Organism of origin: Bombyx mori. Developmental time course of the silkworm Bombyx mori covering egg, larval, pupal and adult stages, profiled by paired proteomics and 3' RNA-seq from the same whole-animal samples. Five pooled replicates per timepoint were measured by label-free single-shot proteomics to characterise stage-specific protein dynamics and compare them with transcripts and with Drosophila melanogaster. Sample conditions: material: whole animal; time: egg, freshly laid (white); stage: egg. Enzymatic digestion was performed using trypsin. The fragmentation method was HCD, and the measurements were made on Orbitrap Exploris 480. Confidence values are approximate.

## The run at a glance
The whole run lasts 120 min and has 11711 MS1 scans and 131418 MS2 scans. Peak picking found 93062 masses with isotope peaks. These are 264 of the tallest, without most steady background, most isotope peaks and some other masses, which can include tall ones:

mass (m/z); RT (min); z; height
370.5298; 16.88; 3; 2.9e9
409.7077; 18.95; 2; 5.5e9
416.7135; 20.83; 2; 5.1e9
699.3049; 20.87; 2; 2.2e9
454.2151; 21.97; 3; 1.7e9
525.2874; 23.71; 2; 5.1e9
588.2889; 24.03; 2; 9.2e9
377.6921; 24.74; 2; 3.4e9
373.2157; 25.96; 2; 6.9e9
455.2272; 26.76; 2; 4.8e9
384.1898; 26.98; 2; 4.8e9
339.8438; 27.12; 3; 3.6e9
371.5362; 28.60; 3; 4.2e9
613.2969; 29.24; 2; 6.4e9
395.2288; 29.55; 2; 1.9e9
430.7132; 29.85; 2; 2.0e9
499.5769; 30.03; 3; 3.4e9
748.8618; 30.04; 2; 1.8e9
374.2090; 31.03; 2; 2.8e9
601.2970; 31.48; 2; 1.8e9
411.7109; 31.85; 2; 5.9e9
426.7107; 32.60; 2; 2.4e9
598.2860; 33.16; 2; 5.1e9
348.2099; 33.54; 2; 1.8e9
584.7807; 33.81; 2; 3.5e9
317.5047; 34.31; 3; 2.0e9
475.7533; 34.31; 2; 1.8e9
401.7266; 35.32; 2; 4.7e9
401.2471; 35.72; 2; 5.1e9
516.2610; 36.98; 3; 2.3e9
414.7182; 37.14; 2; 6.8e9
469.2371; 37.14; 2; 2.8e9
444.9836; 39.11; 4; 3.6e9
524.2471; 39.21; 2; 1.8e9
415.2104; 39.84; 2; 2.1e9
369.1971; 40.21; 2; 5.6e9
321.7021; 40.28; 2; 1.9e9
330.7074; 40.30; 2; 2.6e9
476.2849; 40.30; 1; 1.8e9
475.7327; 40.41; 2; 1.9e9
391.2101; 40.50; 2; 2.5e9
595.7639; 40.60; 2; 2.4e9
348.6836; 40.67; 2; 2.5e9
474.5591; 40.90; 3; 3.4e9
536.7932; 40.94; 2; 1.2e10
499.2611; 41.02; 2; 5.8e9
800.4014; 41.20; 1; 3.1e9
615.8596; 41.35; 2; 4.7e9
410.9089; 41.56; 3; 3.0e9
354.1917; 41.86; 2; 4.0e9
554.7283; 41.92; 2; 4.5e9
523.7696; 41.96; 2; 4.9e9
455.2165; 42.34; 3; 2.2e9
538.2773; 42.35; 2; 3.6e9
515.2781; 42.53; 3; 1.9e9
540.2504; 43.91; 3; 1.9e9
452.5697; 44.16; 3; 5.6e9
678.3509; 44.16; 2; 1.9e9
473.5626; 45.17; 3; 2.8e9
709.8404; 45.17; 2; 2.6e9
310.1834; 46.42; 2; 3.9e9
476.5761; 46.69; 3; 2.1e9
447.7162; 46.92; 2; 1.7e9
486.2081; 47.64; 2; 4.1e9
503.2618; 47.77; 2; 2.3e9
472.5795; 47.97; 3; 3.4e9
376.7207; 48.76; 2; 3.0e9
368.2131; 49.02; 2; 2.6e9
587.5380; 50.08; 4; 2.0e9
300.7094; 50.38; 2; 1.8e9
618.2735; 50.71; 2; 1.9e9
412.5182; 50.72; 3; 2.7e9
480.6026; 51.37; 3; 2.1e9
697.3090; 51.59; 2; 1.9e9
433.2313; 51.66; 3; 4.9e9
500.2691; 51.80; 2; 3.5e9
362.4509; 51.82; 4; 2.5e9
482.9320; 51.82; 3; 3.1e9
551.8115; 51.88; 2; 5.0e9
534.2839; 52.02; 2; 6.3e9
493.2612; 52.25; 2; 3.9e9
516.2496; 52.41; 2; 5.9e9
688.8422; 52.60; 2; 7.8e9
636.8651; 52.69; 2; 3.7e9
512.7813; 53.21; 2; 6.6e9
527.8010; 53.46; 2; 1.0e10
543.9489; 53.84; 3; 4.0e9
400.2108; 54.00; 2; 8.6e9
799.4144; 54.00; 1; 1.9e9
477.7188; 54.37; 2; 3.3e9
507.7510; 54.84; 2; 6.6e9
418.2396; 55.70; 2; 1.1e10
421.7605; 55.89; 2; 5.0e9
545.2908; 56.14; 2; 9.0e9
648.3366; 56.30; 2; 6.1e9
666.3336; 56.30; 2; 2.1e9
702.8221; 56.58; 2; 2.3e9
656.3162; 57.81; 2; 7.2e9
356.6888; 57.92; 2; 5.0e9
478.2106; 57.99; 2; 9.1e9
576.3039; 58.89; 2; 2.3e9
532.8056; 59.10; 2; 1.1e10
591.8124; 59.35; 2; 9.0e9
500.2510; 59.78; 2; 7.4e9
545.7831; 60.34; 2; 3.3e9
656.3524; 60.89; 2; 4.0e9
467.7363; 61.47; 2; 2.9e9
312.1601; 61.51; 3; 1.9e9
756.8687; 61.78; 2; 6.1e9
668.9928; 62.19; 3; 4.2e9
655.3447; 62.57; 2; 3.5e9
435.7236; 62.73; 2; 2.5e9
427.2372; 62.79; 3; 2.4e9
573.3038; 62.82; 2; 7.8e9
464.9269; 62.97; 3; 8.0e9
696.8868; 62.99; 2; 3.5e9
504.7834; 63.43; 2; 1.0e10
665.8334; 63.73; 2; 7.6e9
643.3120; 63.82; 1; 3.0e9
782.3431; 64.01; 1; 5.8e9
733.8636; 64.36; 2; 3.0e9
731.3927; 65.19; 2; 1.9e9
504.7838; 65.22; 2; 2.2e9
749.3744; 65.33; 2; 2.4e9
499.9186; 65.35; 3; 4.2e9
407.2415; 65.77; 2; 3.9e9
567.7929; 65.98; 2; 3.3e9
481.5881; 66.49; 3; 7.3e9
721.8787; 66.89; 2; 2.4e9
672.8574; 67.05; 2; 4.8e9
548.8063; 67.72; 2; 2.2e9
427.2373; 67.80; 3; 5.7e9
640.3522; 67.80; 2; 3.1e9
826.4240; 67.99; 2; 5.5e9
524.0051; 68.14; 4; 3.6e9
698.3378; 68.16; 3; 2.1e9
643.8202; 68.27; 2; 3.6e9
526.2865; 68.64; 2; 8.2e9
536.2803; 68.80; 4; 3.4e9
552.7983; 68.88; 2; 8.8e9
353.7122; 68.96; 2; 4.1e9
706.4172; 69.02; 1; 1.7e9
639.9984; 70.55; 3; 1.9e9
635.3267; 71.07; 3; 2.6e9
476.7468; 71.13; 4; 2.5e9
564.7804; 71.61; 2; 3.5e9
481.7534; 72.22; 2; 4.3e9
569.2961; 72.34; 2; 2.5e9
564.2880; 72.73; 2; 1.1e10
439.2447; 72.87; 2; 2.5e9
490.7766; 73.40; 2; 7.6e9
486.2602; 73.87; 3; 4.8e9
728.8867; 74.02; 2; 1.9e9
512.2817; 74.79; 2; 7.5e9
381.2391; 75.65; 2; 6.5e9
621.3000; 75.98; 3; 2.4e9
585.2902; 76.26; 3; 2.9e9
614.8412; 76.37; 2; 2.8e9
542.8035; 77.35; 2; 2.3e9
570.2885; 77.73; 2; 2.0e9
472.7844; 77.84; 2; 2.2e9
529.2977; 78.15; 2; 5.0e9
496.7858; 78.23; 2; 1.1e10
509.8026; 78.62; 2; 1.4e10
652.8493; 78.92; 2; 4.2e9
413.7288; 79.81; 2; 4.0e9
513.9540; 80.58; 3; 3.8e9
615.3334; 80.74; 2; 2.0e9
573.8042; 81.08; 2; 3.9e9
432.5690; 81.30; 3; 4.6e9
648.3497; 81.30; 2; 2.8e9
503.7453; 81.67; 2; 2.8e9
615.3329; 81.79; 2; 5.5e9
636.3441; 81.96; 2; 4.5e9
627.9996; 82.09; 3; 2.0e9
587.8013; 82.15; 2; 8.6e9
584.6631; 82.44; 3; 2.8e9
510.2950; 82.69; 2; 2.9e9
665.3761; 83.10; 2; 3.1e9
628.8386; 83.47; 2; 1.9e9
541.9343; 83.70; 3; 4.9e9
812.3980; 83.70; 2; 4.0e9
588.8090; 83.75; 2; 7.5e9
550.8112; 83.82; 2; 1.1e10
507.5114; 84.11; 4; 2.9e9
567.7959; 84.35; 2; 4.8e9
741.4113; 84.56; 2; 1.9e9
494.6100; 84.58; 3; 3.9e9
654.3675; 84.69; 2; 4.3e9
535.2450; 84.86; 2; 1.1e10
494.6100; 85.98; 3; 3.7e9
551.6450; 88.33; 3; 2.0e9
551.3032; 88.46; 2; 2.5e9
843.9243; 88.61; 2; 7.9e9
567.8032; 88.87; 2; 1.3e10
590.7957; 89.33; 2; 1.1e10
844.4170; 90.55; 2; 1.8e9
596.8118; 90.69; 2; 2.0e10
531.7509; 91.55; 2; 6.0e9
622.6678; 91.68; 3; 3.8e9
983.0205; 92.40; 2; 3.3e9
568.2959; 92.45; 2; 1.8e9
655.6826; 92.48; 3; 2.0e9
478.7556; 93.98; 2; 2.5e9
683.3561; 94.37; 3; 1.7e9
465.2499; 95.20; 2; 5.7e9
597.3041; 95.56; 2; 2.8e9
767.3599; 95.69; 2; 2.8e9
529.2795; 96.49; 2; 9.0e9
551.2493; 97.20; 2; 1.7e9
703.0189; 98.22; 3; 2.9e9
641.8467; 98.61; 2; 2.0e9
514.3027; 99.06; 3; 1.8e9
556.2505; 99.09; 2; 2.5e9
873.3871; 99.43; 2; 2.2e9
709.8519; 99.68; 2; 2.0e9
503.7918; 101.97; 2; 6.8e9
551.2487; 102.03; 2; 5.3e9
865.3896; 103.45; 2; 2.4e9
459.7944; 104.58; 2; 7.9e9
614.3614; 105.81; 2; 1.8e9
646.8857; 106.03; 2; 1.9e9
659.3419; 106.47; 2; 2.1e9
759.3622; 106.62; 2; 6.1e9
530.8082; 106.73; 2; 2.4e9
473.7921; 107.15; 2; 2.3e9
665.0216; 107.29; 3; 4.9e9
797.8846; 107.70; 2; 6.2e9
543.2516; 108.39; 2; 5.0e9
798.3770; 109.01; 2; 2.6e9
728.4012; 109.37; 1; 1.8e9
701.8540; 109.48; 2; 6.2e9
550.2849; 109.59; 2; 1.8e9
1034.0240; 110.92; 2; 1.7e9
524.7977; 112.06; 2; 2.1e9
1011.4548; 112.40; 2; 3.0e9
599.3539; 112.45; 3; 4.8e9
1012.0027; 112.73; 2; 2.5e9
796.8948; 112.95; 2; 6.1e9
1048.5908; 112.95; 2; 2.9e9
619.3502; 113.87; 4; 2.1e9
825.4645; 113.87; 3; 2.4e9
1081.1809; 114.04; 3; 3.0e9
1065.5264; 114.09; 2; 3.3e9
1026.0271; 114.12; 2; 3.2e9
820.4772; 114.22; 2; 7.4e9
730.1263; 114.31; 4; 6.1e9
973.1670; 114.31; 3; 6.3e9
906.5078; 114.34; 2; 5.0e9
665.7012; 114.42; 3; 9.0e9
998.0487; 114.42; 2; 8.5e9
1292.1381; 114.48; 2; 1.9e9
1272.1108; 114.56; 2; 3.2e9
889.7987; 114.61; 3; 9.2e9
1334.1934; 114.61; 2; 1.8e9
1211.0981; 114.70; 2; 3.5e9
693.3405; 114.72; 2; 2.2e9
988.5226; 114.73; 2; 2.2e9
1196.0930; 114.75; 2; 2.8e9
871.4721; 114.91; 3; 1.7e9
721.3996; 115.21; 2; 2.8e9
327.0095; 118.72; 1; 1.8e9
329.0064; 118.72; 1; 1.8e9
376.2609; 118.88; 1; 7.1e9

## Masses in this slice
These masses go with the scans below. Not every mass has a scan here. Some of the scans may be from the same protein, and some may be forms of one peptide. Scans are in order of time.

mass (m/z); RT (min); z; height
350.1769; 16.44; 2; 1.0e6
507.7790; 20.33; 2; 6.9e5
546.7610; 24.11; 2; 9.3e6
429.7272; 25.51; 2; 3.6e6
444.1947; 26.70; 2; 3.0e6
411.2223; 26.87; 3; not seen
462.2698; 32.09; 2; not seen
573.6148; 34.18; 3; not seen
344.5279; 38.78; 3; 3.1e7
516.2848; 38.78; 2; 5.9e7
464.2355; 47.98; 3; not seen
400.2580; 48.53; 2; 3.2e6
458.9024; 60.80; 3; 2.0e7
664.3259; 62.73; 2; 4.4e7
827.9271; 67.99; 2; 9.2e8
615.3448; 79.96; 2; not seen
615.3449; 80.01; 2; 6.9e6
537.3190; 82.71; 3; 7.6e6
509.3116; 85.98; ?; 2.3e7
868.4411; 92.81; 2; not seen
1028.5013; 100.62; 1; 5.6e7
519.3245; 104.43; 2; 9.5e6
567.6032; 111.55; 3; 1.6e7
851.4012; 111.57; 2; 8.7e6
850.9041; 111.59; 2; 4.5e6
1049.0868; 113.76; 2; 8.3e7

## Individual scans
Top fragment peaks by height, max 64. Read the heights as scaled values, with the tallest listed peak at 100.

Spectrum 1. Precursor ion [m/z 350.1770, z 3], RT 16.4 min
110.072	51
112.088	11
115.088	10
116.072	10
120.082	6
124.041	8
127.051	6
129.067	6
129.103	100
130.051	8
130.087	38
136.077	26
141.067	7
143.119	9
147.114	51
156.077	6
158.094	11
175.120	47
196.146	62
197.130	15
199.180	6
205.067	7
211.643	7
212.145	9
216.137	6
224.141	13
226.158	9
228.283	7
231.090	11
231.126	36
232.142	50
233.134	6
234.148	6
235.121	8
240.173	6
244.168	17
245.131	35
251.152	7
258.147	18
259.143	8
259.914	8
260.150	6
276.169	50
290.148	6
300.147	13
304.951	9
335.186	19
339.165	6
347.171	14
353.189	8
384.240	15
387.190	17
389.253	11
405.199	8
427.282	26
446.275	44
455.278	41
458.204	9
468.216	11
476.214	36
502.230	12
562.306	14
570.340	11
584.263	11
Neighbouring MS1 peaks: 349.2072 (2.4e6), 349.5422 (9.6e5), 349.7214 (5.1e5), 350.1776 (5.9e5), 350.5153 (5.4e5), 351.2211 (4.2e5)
Likeliest peptide: unidentified

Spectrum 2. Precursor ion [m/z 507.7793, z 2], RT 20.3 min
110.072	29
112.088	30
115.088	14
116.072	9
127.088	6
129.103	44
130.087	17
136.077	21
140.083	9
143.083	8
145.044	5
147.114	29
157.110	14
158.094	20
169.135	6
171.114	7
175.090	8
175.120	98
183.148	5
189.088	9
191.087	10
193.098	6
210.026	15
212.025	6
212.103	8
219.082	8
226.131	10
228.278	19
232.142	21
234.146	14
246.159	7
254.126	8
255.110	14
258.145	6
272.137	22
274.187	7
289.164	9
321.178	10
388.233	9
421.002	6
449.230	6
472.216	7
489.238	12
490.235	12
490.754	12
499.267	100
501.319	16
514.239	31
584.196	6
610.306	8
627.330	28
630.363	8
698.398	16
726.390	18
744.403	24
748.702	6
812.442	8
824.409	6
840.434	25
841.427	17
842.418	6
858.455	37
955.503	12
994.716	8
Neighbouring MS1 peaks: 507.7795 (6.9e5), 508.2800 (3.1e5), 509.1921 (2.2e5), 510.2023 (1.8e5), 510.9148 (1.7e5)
Likeliest peptide: RNNEIVNR
Conf.: 99%
Alternative assignments: none found
Marked peaks:
- immonium R-NH3, 112.09
- y(1)-H2O, 157.11
- y(1)-NH3, 158.09
- y(1), 175.12
- b(2)-NH3, 254.13
- y(2)-NH3, 272.14
- y(2), 289.16
- y(3), 388.23
- precursor-NH3²⁺, 499.27
- y(4), 501.32
- b(4), 514.24
- b(5)-NH3, 610.31
- b(5), 627.33
- y(5), 630.36
- a(6), 698.40
- b(6), 726.39
- y(6), 744.40
- a(7), 812.44
- b(7), 840.43
- y(7)-NH3, 841.43
- y(7), 858.46

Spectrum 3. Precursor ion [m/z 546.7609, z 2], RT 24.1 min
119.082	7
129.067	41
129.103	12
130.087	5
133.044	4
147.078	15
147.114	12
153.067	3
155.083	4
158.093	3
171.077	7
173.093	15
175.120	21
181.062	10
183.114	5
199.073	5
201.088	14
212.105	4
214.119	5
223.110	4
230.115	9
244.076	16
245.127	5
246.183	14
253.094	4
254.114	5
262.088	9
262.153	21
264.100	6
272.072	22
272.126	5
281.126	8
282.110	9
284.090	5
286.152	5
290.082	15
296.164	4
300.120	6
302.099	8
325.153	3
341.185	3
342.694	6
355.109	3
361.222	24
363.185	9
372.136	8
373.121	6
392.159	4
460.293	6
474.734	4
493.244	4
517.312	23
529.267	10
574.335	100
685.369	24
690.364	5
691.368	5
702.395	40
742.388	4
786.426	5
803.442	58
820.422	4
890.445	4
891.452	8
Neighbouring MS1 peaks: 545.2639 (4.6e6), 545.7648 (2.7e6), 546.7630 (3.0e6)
Likeliest peptide: EC[+57.0215]TQGGVVSR
Conf.: 99%
Alternative assignments: none found
Marked peaks:
- immonium C(cam), 133.04
- y(1)-NH3, 158.09
- y(1), 175.12
- TQ-H2O internal, 212.11
- GGV internal, 214.12
- TQ internal, 230.12
- y(2)-NH3, 245.13
- a(2), 262.09
- y(2), 262.15
- b(2)-H2O, 272.07
- b(2), 290.08
- y(7)-H2O²⁺, 342.69
- y(3), 361.22
- b(3)-H2O, 373.12
- y(4), 460.29
- y(5), 517.31
- y(6), 574.34
- y(7)-NH3, 685.37
- y(7), 702.40
- y(8), 803.44

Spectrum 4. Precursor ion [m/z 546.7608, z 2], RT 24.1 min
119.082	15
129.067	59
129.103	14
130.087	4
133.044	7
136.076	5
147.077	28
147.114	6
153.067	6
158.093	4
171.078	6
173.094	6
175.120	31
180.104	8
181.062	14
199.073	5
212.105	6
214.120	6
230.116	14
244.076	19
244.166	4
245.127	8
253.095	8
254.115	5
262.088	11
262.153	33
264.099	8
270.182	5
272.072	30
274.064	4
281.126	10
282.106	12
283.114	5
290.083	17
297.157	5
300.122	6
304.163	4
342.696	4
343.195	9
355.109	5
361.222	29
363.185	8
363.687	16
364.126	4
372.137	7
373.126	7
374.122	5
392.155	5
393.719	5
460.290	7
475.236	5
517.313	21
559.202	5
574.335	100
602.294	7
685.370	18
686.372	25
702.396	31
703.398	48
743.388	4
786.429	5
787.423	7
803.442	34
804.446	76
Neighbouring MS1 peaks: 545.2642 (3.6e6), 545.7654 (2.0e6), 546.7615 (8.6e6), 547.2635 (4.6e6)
The same precursor as scan 3 and at about the same time. The peaks in common include scan 3's y(1), y(2), y(3), y(4), y(5), y(6), y(7) and y(8).
Likeliest peptide: EC[+57.0215]TQGGVVSR
Conf.: 99%
Alternative assignments: none found
Marked peaks:
- immonium C(cam), 133.04
- y(1)-NH3, 158.09
- y(1), 175.12
- TQ-H2O internal, 212.11
- GGV internal, 214.12
- TQ internal, 230.12
- y(2)-NH3, 245.13
- a(2), 262.09
- y(2), 262.15
- b(2)-H2O, 272.07
- b(2), 290.08
- y(7)-H2O²⁺, 342.70
- y(3), 361.22
- y(4), 460.29
- y(5), 517.31
- y(6), 574.34
- y(7)-NH3, 685.37
- y(7), 702.40
- y(8), 803.44

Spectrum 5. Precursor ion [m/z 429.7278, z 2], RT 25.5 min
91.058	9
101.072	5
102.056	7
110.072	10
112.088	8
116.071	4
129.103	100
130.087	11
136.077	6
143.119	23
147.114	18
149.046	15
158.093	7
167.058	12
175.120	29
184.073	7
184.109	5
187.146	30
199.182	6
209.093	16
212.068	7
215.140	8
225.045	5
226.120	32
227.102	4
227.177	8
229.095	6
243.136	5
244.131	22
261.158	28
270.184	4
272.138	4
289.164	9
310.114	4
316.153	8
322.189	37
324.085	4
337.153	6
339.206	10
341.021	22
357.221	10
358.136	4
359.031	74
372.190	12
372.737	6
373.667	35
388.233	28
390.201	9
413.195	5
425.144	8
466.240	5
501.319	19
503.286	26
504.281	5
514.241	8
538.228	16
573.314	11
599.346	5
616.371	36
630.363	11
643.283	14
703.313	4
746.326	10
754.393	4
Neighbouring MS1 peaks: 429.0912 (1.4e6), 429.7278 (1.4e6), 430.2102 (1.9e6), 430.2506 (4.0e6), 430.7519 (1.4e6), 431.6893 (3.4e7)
Relative to scan 2, the neutral mass is about 156.10 Da lighter. Shared peaks include that scan's y(1), y(2), y(3), y(4) and y(5). Shifted by that mass: scan 2's b(4) to 358.14 (b(3) here).
Likeliest peptide: NNEIVNR
Conf.: 90%
Alternative assignments: none found
Marked peaks:
- immonium E, 102.06
- immonium R-NH3, 112.09
- y(1)-NH3, 158.09
- y(1), 175.12
- b(2)-NH3, 212.07
- b(2), 229.10
- y(2)-NH3, 272.14
- y(2), 289.16
- b(3), 358.14
- y(3), 388.23
- y(4), 501.32
- y(5), 630.36

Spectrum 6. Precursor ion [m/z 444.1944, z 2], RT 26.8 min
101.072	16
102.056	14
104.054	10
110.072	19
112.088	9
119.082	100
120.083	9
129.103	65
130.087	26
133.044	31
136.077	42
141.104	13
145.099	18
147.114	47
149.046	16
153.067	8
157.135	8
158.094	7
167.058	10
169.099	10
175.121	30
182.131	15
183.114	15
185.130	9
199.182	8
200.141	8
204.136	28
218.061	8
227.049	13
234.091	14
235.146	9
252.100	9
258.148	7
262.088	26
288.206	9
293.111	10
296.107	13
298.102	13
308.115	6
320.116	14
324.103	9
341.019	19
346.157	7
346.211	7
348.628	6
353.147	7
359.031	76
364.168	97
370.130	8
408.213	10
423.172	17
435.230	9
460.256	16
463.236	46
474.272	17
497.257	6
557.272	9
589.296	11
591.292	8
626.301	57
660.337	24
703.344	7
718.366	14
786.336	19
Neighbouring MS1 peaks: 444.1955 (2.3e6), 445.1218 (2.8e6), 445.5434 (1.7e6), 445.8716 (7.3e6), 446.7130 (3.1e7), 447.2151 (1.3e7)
Likeliest peptide: TC[+57.0215]YVC[+57.0215]GK
Conf.: 99%
Alternative assignments: none found
Marked peaks:
- y(1)-H2O, 129.10
- y(1)-NH3, 130.09
- immonium C(cam), 133.04
- immonium Y, 136.08
- y(1), 147.11
- y(2), 204.14
- a(2), 234.09
- b(2), 262.09
- y(3)-H2O, 346.16
- y(3), 364.17
- C[+57.0215]YV internal, 423.17
- y(4), 463.24
- y(5), 626.30
- y(6), 786.34

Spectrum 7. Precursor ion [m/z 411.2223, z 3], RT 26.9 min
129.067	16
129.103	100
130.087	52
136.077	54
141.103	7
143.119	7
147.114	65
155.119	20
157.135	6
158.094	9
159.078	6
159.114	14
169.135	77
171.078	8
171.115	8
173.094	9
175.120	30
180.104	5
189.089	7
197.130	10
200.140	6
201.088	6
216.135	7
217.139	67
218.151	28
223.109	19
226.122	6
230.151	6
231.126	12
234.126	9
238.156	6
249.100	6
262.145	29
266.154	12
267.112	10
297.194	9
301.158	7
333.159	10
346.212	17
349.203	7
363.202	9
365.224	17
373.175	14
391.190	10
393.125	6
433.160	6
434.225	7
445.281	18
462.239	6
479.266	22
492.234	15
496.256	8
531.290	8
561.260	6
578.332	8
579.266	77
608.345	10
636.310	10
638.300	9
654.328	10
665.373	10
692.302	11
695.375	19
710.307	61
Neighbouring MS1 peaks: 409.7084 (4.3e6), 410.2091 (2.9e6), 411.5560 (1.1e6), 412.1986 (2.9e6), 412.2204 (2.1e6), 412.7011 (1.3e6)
Likeliest peptide: TKHEASVNFAK
Conf.: 99%
Alternative assignments: none found
Marked peaks:
- y(1)-H2O, 129.10
- y(1)-NH3, 130.09
- y(1), 147.11
- y(2)-H2O, 200.14
- y(2), 218.15
- b(2), 230.15
- NFA internal, 333.16
- b(3)-H2O, 349.20
- y(3), 365.22
- b(8)²⁺, 434.23
- y(4)-NH3, 462.24
- y(4), 479.27
- b(4), 496.26
- y(5), 578.33
- b(6)-H2O, 636.31
- b(6), 654.33
- y(6), 665.37

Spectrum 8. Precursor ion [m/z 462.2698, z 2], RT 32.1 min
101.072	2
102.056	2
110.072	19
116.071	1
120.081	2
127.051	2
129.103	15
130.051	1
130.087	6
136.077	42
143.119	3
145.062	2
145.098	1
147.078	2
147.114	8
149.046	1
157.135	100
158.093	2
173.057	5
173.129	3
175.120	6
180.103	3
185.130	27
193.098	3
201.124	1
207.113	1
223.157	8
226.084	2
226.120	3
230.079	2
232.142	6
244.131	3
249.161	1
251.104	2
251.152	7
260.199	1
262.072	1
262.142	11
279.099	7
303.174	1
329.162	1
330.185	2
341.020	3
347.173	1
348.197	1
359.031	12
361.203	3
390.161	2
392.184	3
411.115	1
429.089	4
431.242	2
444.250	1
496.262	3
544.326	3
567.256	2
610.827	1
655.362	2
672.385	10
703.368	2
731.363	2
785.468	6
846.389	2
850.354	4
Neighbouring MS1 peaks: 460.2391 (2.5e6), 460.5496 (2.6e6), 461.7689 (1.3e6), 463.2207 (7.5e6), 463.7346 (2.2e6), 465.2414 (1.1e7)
Likeliest peptide: HLQLAGGAR picked at isotope +1
Conf.: 95%
Alternative assignments: none found
Marked peaks:
- immonium Q, 101.07
- immonium H, 110.07
- y(1)-NH3, 158.09
- y(1), 175.12
- a(2), 223.16
- b(2), 251.15
- b(7)-H2O²⁺, 330.19
- b(3)-H2O, 361.20
- y(5), 431.24
- y(6), 544.33
- y(7)-NH3, 655.36
- y(7), 672.39
- y(8), 785.47

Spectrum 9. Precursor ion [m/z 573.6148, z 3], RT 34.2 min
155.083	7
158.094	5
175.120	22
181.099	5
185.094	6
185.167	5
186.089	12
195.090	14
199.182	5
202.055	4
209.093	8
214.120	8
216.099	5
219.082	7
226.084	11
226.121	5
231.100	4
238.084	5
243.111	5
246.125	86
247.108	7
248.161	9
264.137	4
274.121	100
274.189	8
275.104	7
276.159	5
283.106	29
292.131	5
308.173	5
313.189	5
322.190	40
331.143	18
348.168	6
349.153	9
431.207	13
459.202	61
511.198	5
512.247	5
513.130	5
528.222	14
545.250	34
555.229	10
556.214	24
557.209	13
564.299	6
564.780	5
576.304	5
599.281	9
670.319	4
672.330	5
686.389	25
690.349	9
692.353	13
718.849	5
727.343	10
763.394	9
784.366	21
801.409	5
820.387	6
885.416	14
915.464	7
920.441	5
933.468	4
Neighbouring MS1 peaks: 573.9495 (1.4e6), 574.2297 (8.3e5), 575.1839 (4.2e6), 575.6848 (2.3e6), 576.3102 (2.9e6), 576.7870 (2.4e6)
Likeliest peptide: GHIAGAGAGAATGGASSYSR
Conf.: 99%
Alternative assignments: none found
Marked peaks:
- y(1)-NH3, 158.09
- y(1), 175.12
- b(2), 195.09
- b(3), 308.17
- y(4), 512.25
- b(7), 564.30
- y(5), 599.28
- y(6), 670.32
- b(9), 692.35
- y(7), 727.34
- b(10), 763.39
- y(8), 784.37
- y(9), 885.42

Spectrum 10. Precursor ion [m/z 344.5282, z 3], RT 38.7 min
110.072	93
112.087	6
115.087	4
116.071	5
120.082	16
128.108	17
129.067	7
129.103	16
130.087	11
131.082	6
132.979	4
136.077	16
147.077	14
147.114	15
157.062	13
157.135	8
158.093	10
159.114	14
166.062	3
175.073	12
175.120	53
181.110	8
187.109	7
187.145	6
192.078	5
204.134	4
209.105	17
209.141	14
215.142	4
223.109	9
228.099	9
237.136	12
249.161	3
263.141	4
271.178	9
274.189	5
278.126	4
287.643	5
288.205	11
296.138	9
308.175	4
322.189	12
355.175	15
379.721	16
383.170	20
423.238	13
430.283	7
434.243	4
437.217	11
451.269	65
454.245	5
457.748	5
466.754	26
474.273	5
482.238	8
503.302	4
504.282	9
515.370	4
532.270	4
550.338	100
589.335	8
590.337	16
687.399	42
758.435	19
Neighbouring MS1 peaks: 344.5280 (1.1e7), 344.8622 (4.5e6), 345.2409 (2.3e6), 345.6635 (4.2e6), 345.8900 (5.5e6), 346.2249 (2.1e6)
Likeliest peptide: VSSAHVYLR
Conf.: 99%
Alternative assignments: none found
Marked peaks:
- immonium H, 110.07
- immonium R-NH3, 112.09
- immonium Y, 136.08
- SS-CO internal, 147.08
- SS-H2O internal, 157.06
- y(1)-NH3, 158.09
- a(2), 159.11
- SS internal, 175.07
- y(1), 175.12
- AH-CO internal, 181.11
- b(2), 187.11
- AH internal, 209.11
- HV-CO internal, 209.14
- HV internal, 237.14
- VY internal, 263.14
- y(2)-NH3, 271.18
- SAH-H2O internal, 278.13
- y(2), 288.21
- SAH internal, 296.14
- AHV internal, 308.18
- y(6)²⁺, 379.72
- SSAH internal, 383.17
- y(7)²⁺, 423.24
- y(3)-NH3, 434.24
- y(3), 451.27
- a(5), 454.25
- y(8)-H2O²⁺, 457.75
- y(8)²⁺, 466.75
- b(5), 482.24
- y(4), 550.34
- y(5), 687.40
- y(6), 758.44

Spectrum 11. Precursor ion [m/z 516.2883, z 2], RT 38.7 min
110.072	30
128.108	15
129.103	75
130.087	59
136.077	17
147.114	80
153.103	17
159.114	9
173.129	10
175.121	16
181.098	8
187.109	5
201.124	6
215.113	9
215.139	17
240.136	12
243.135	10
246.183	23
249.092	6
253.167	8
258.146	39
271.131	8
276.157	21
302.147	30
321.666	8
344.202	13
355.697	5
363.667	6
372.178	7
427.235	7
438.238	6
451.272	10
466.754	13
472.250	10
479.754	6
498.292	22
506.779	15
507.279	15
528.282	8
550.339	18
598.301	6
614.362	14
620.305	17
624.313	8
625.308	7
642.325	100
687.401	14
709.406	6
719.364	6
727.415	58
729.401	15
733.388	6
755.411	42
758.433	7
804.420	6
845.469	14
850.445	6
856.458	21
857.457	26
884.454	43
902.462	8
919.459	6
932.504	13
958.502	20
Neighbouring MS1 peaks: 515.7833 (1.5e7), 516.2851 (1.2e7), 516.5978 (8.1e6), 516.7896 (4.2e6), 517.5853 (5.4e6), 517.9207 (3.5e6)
Same neutral mass as scan 10, in a different charge state and at about the same time. Shared peaks include that scan's b(2), y(1), y(3), y(4), y(5), y(6) and y(8)²⁺.
Likeliest peptide: VSSAHVYLR
Conf.: 99%
Alternative assignments: none found
Marked peaks:
- immonium H, 110.07
- immonium Y, 136.08
- a(2), 159.11
- y(1), 175.12
- b(2), 187.11
- y(5)²⁺, 344.20
- y(3), 451.27
- y(8)²⁺, 466.75
- precursor-H2O²⁺, 507.28
- y(4), 550.34
- y(5), 687.40
- y(6), 758.43
- y(7), 845.47
- b(8), 857.46
- y(8), 932.50

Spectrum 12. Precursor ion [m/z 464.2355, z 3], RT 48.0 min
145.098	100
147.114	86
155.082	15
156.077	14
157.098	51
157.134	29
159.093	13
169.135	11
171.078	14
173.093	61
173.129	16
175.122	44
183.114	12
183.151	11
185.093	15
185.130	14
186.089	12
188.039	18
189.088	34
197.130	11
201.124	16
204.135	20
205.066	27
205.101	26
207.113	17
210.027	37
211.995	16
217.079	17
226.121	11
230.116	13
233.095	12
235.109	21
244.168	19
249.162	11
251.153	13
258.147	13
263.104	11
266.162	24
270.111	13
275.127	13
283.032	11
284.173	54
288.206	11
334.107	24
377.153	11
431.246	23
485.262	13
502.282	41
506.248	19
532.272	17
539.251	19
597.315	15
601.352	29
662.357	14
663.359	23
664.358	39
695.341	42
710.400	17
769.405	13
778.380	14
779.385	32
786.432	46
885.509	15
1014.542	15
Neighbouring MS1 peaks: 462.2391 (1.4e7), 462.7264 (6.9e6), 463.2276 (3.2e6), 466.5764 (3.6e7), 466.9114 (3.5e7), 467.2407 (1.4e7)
Likeliest peptide: TAGM[+15.9949]EVGQVAFHK
Conf.: 99%
Alternative assignments: none found
Marked peaks:
- a(2), 145.10
- y(1), 147.11
- b(2)-H2O, 155.08
- b(2), 173.09
- b(3), 230.12
- y(2)-H2O, 266.16
- y(2), 284.17
- GM[+15.9949]E internal, 334.11
- b(4), 377.15
- y(3), 431.25
- y(4)-NH3, 485.26
- y(4), 502.28
- y(5), 601.35
- y(7)-NH3, 769.41
- y(7), 786.43
- y(8), 885.51
- y(9), 1014.54

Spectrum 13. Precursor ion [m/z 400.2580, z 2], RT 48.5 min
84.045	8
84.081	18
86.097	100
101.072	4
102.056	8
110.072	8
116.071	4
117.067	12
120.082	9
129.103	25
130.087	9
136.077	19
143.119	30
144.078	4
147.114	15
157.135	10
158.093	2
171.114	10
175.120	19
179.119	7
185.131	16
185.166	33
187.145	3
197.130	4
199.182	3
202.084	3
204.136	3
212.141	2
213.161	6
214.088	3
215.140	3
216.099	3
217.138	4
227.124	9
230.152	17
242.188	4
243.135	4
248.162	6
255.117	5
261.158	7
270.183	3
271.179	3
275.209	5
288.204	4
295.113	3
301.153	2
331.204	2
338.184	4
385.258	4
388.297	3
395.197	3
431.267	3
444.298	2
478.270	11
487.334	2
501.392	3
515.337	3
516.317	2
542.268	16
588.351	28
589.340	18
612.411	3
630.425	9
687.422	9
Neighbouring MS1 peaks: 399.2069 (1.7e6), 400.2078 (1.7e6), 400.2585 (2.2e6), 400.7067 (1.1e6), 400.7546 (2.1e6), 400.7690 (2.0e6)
Likeliest peptide: ITSLPIR
Conf.: 30%
Alternative assignments: LALDVLR - 5%; something else - 65%
Another sequence also explains some of the peaks.
Marked peaks (top candidate):
- immonium L/I, 86.10
- y(1)-NH3, 158.09
- y(1), 175.12
- a(2), 187.15
- b(2)-H2O, 197.13
- b(2), 215.14
- y(2)-NH3, 271.18
- y(2), 288.20
- y(3), 385.26

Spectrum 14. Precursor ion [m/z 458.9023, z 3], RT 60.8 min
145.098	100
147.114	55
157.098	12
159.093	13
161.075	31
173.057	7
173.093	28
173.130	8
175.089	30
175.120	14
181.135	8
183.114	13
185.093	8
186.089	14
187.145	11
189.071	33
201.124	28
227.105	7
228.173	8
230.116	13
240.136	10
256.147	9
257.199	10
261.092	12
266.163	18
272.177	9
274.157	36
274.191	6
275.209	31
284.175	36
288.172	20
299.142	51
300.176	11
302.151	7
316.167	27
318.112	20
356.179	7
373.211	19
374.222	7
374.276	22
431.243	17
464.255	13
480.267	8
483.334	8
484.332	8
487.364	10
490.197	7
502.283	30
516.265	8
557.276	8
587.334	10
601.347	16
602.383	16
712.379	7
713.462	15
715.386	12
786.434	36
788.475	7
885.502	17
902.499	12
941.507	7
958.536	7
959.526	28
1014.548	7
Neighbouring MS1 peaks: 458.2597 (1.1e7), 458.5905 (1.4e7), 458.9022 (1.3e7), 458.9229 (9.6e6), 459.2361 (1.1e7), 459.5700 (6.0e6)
Compared with scan 12, the neutral mass is about 16.00 Da lighter. Shared peaks include scan 12's y(1), y(2), y(3), y(4), y(5), y(7), y(8) and y(9).
Likeliest peptide: TAGMEVGQVAFHK
Conf.: 99%
Alternative assignments: none found
Marked peaks:
- a(2), 145.10
- y(1), 147.11
- b(2), 173.09
- b(3), 230.12
- y(2)-H2O, 266.16
- y(2), 284.18
- GME internal, 318.11
- y(3), 431.24
- b(5), 490.20
- y(4), 502.28
- y(5), 601.35
- y(6)-NH3, 712.38
- y(7), 786.43
- y(8), 885.50
- y(9), 1014.55

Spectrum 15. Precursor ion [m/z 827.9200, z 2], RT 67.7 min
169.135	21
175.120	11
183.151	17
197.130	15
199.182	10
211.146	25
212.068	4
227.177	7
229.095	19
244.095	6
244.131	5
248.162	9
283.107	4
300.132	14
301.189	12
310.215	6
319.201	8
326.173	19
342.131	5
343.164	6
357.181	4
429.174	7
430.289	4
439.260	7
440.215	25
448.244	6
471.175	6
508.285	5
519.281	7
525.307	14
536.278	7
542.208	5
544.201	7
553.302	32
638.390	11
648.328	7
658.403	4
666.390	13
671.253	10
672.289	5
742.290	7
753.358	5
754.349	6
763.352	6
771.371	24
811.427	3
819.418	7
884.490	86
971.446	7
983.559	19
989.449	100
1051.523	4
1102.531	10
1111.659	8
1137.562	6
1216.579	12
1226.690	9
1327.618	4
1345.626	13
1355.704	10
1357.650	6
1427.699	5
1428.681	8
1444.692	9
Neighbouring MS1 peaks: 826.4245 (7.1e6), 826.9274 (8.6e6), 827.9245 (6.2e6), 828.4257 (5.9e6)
Likeliest peptide: IPVENIPEDEAEATK
Conf.: 99%
Alternative assignments: none found
Marked peaks:
- PV-CO internal, 169.14
- a(2), 183.15
- PV internal, 197.13
- b(2), 211.15
- EN internal, 244.10
- y(2), 248.16
- y(3)-H2O, 301.19
- b(3), 310.22
- y(3), 319.20
- PVE internal, 326.17
- PED internal, 342.13
- VEN internal, 343.16
- ENI internal, 357.18
- b(4), 439.26
- PVEN internal, 440.22
- y(4), 448.24
- PEDE internal, 471.18
- y(5), 519.28
- a(5), 525.31
- b(5)-NH3, 536.28
- b(5), 553.30
- a(6), 638.39
- y(6), 648.33
- b(6), 666.39
- PEDEAE internal, 671.25
- y(7), 763.35
- y(14)²⁺, 771.37
- y(9)-H2O, 971.45
- y(9), 989.45
- y(10), 1102.53
- y(11), 1216.58
- y(12)-H2O, 1327.62
- y(12), 1345.63
- y(13), 1444.69

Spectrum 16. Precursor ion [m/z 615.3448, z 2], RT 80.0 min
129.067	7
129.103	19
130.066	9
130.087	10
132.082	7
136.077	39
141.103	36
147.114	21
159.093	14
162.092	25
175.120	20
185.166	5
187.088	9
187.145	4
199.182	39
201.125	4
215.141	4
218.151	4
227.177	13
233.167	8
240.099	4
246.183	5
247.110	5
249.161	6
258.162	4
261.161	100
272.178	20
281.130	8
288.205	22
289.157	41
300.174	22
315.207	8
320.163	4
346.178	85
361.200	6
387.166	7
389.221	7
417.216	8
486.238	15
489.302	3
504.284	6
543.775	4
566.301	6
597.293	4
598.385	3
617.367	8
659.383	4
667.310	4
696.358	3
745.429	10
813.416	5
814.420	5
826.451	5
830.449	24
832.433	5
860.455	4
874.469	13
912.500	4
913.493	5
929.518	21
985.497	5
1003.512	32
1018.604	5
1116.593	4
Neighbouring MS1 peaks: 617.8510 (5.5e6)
Likeliest peptide: LIEEQLTDLR
Conf.: 99%
Alternative assignments: none found
Marked peaks:
- y(1), 175.12
- a(2), 199.18
- b(2), 227.18
- y(2), 288.21
- y(4), 504.28
- y(5), 617.37
- y(6), 745.43
- y(7), 874.47
- y(8)-H2O, 985.50
- y(8), 1003.51
- y(9), 1116.59

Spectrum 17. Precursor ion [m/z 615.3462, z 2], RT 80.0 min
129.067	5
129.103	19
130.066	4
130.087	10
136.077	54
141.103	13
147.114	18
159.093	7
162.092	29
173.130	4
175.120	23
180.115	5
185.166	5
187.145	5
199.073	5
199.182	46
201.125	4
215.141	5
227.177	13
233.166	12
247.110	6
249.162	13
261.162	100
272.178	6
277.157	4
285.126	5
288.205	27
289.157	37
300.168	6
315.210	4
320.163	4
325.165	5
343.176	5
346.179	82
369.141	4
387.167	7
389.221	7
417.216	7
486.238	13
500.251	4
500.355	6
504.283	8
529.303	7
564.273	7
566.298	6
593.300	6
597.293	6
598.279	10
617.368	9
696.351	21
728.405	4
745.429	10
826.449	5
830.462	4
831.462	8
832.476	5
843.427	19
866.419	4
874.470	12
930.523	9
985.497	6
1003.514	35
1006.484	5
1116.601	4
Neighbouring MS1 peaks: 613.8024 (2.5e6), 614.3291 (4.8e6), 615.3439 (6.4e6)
The same precursor as scan 16 and at about the same time. The peaks in common include scan 16's y(1), y(2), y(4), y(5), y(6), y(7), y(8) and y(9).
Likeliest peptide: LIEEQLTDLR
Conf.: 99%
Alternative assignments: none found
Marked peaks:
- y(1), 175.12
- a(2), 199.18
- b(2), 227.18
- y(2), 288.21
- y(4), 504.28
- y(5), 617.37
- y(6)-NH3, 728.41
- y(6), 745.43
- y(7), 874.47
- y(8)-H2O, 985.50
- y(8), 1003.51
- y(9), 1116.60

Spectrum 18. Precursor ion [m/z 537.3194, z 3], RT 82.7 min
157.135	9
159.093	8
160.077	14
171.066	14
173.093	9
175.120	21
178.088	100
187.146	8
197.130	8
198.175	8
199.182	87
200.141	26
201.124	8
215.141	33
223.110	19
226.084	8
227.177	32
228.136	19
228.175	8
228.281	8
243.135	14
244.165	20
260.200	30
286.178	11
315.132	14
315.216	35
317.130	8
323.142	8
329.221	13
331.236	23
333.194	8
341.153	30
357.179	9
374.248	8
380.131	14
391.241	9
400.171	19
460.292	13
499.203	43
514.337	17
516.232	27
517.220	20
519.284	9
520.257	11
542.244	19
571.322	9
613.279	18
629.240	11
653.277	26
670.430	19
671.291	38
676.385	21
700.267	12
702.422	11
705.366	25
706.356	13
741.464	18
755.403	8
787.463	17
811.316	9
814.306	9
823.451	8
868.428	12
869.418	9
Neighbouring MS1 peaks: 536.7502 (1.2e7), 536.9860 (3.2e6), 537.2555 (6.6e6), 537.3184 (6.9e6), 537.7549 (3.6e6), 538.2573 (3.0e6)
Likeliest peptide: IENLGVEIAGVAAKPK picked at isotope +1
Conf.: 85%
Alternative assignments: something else - 15%
Marked peaks:
- a(2), 215.14
- b(2), 243.14
- y(2), 244.17
- b(3), 357.18
- y(5), 514.34
- y(7), 670.43
- y(8), 741.46
- b(7), 755.40

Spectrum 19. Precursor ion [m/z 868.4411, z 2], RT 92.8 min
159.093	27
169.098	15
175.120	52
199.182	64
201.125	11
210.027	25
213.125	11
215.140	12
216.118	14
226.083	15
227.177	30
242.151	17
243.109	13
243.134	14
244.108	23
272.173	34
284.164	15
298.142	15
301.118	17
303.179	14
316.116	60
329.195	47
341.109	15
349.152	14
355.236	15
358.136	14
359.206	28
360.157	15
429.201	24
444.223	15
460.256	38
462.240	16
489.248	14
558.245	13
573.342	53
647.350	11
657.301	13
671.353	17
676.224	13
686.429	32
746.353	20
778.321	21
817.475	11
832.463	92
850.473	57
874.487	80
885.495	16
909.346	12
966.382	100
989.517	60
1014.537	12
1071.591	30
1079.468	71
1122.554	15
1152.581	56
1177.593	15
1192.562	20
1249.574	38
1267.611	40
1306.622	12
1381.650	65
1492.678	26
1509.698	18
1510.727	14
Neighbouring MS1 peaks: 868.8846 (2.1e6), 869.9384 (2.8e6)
Likeliest peptide: LLQNDYDGMILTSPR
Conf.: 99%
Alternative assignments: none found
Marked peaks:
- y(1), 175.12
- a(2), 199.18
- LT internal, 215.14
- b(2), 227.18
- LQ internal, 242.15
- QN internal, 243.11
- y(2), 272.17
- b(3), 355.24
- QND internal, 358.14
- y(3), 359.21
- y(4), 460.26
- y(5), 573.34
- y(6), 686.43
- y(13)-H2O²⁺, 746.35
- y(7), 817.48
- y(8), 874.49
- y(9), 989.52
- y(10), 1152.58
- y(11), 1267.61
- y(12), 1381.65
- y(13)-NH3, 1492.68
- y(13), 1509.70

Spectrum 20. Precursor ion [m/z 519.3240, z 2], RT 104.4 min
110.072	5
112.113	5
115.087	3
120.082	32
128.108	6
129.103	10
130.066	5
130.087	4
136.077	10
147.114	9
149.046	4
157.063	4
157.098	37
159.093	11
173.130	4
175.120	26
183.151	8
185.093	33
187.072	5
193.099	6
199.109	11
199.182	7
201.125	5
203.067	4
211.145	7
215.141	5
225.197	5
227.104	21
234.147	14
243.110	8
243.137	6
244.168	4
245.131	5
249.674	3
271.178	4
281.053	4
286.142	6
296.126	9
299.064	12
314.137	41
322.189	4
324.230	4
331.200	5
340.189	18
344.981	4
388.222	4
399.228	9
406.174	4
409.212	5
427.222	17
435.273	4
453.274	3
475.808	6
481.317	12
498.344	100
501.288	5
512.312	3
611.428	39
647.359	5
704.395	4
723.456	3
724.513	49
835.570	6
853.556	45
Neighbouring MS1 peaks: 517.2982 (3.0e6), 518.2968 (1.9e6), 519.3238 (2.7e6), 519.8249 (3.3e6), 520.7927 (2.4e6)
Likeliest peptide: SPELIPLLR
Conf.: 99%
Alternative assignments: none found
Marked peaks:
- a(2), 157.10
- y(1), 175.12
- IP-CO internal, 183.15
- b(2), 185.09
- PE-CO internal, 199.11
- IP internal, 211.15
- EL-CO internal, 215.14
- PE internal, 227.10
- EL internal, 243.14
- y(4)²⁺, 249.67
- y(2)-NH3, 271.18
- a(3), 286.14
- b(3)-H2O, 296.13
- b(3), 314.14
- LIP internal, 324.23
- PEL internal, 340.19
- a(4), 399.23
- b(4)-H2O, 409.21
- b(4), 427.22
- PELI internal, 453.27
- y(8)²⁺, 475.81
- y(4)-NH3, 481.32
- y(4), 498.34
- y(5), 611.43
- y(6), 724.51
- y(7), 853.56

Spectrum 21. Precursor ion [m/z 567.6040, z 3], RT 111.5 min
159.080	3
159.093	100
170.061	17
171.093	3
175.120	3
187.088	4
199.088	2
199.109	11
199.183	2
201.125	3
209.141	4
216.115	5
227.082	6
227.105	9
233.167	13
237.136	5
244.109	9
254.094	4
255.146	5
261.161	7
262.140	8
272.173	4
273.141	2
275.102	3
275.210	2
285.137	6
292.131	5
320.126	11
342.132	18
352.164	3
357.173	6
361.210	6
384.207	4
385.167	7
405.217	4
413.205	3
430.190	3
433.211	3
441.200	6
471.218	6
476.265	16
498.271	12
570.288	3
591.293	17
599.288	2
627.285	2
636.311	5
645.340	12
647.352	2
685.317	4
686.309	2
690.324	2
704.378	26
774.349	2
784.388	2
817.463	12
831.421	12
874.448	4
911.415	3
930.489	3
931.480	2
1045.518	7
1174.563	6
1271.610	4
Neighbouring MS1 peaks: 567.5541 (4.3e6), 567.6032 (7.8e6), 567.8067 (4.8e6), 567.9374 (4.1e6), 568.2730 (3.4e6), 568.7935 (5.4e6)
Likeliest peptide: WGWPEDVWFHVDK
Conf.: 99%
Alternative assignments: none found
Marked peaks:
- immonium W, 159.09
- a(2), 216.12
- b(2), 244.11
- y(2), 262.14
- PED internal, 342.13
- HVD internal, 352.16
- y(3), 361.21
- FHV internal, 384.21
- b(3), 430.19
- PEDV internal, 441.20
- WFH internal, 471.22
- y(4), 498.27
- VWFH internal, 570.29
- PEDVW internal, 627.29
- y(10)²⁺, 636.31
- y(5), 645.34
- PEDVWF internal, 774.35
- y(6), 831.42
- y(7), 930.49
- y(8), 1045.52
- y(9), 1174.56
- y(10), 1271.61

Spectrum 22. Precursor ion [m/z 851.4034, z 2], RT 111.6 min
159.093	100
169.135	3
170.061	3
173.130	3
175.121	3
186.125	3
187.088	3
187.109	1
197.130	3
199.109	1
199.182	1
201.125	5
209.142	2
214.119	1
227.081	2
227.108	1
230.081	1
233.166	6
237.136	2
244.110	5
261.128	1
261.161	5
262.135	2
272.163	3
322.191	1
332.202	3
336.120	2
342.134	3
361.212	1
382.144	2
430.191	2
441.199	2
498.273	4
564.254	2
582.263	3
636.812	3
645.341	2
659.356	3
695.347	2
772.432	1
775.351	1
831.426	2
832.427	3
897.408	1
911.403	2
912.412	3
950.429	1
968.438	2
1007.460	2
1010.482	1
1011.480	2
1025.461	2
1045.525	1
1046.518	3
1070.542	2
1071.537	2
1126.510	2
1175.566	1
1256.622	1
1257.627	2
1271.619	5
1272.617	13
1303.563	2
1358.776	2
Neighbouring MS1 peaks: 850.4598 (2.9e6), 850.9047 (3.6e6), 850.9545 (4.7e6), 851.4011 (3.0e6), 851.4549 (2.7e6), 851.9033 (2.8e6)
Likeliest peptide: WGWPEDVWFHVDK picked at isotope +1
Conf.: 95%
Alternative assignments: none found
Marked peaks:
- immonium W, 159.09
- HV-CO internal, 209.14
- HV internal, 237.14
- b(2), 244.11
- PED internal, 342.13
- y(3), 361.21
- b(3), 430.19
- PEDV internal, 441.20
- y(4), 498.27
- y(5), 645.34
- y(6), 831.43
- y(6) 13C, 832.43
- y(8), 1045.53
- y(10), 1271.62
- y(10) 13C, 1272.62

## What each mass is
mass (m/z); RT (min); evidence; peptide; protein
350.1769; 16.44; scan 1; no label; -
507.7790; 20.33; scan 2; RNNEIVNR; Coiled-coil domain-containing protein 25 (Q2F6C5)
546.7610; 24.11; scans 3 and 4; EC[+57.0215]TQGGVVSR; CCHC-type domain-containing protein (A0A8R2G7H9)
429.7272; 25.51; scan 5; NNEIVNR; Coiled-coil domain-containing protein 25 (Q2F6C5)
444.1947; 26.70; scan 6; TC[+57.0215]YVC[+57.0215]GK; CCHC-type domain-containing protein (A0A8R2G7H9)
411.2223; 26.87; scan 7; TKHEASVNFAK; Phospholipid/glycerol acyltransferase domain-containing protein (A0A8R1WKN9)
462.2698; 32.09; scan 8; HLQLAGGAR picked at isotope +1; Transcription elongation factor SPT5 (A0A8R2RD82)
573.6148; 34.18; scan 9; GHIAGAGAGAATGGASSYSR; Transcription elongation factor SPT5 (A0A8R2RD82)
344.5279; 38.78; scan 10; VSSAHVYLR; Coiled-coil domain-containing protein 25 (Q2F6C5)
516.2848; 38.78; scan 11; VSSAHVYLR; Coiled-coil domain-containing protein 25 (Q2F6C5)
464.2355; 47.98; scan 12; TAGM[+15.9949]EVGQVAFHK; Coiled-coil domain-containing protein 25 (Q2F6C5)
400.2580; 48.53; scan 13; ITSLPIR (only a guess); -
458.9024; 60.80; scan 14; TAGMEVGQVAFHK; Coiled-coil domain-containing protein 25 (Q2F6C5)
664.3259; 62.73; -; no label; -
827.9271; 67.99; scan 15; IPVENIPEDEAEATK; Phospholipid/glycerol acyltransferase domain-containing protein (A0A8R1WKN9)
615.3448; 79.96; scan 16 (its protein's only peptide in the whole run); LIEEQLTDLR; Rab GTPase-activating protein 1-like (A0A8R1WL26) (rests on one peptide)
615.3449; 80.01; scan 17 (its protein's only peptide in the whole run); LIEEQLTDLR; Rab GTPase-activating protein 1-like (A0A8R1WL26) (rests on one peptide)
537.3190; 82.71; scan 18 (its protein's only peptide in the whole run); IENLGVEIAGVAAKPK picked at isotope +1; Uroporphyrinogen-III synthase (A0A8R1WKT2) (rests on one peptide)
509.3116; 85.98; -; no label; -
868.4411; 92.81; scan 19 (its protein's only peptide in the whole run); LLQNDYDGMILTSPR; Uroporphyrinogen-III synthase (A0A8R1WKT2) (rests on one peptide)
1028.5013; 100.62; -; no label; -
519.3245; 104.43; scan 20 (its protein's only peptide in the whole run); SPELIPLLR; protein O-GlcNAcase (A0A8R2MAH1) (rests on one peptide)
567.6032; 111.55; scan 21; WGWPEDVWFHVDK; Coiled-coil domain-containing protein 25 (Q2F6C5)
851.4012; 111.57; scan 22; WGWPEDVWFHVDK picked at isotope +1; Coiled-coil domain-containing protein 25 (Q2F6C5)
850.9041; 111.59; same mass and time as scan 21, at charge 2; WGWPEDVWFHVDK; Coiled-coil domain-containing protein 25 (Q2F6C5)
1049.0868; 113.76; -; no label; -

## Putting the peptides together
- Scans 2, 5, 10, 11, 12, 14, 21 and 22: 5 peptides of Coiled-coil domain-containing protein 25 (692794, Q2F6C5). These scans cover residues 31-52, 100-112 and 124-131 of its 207 residues.
- Scans 3, 4 and 6: 2 peptides of CCHC-type domain-containing protein (692655, A0A8R2G7H9). These scans cover residues 28-37 and 134-140 of its 153 residues.
- Scans 7 and 15: 2 peptides of Phospholipid/glycerol acyltransferase domain-containing protein (A0A8R1WKN9). These scans cover residues 185-195 and 262-276 of its 383 residues.
- Scans 8 and 9: 2 peptides of Transcription elongation factor SPT5 (A0A8R2RD82). These scans cover residues 700-708 and 804-823 of its 1045 residues.
- Scans 18 and 19: 2 peptides of Uroporphyrinogen-III synthase (A0A8R1WKT2). These scans cover residues 45-59 and 217-232 of its 249 residues.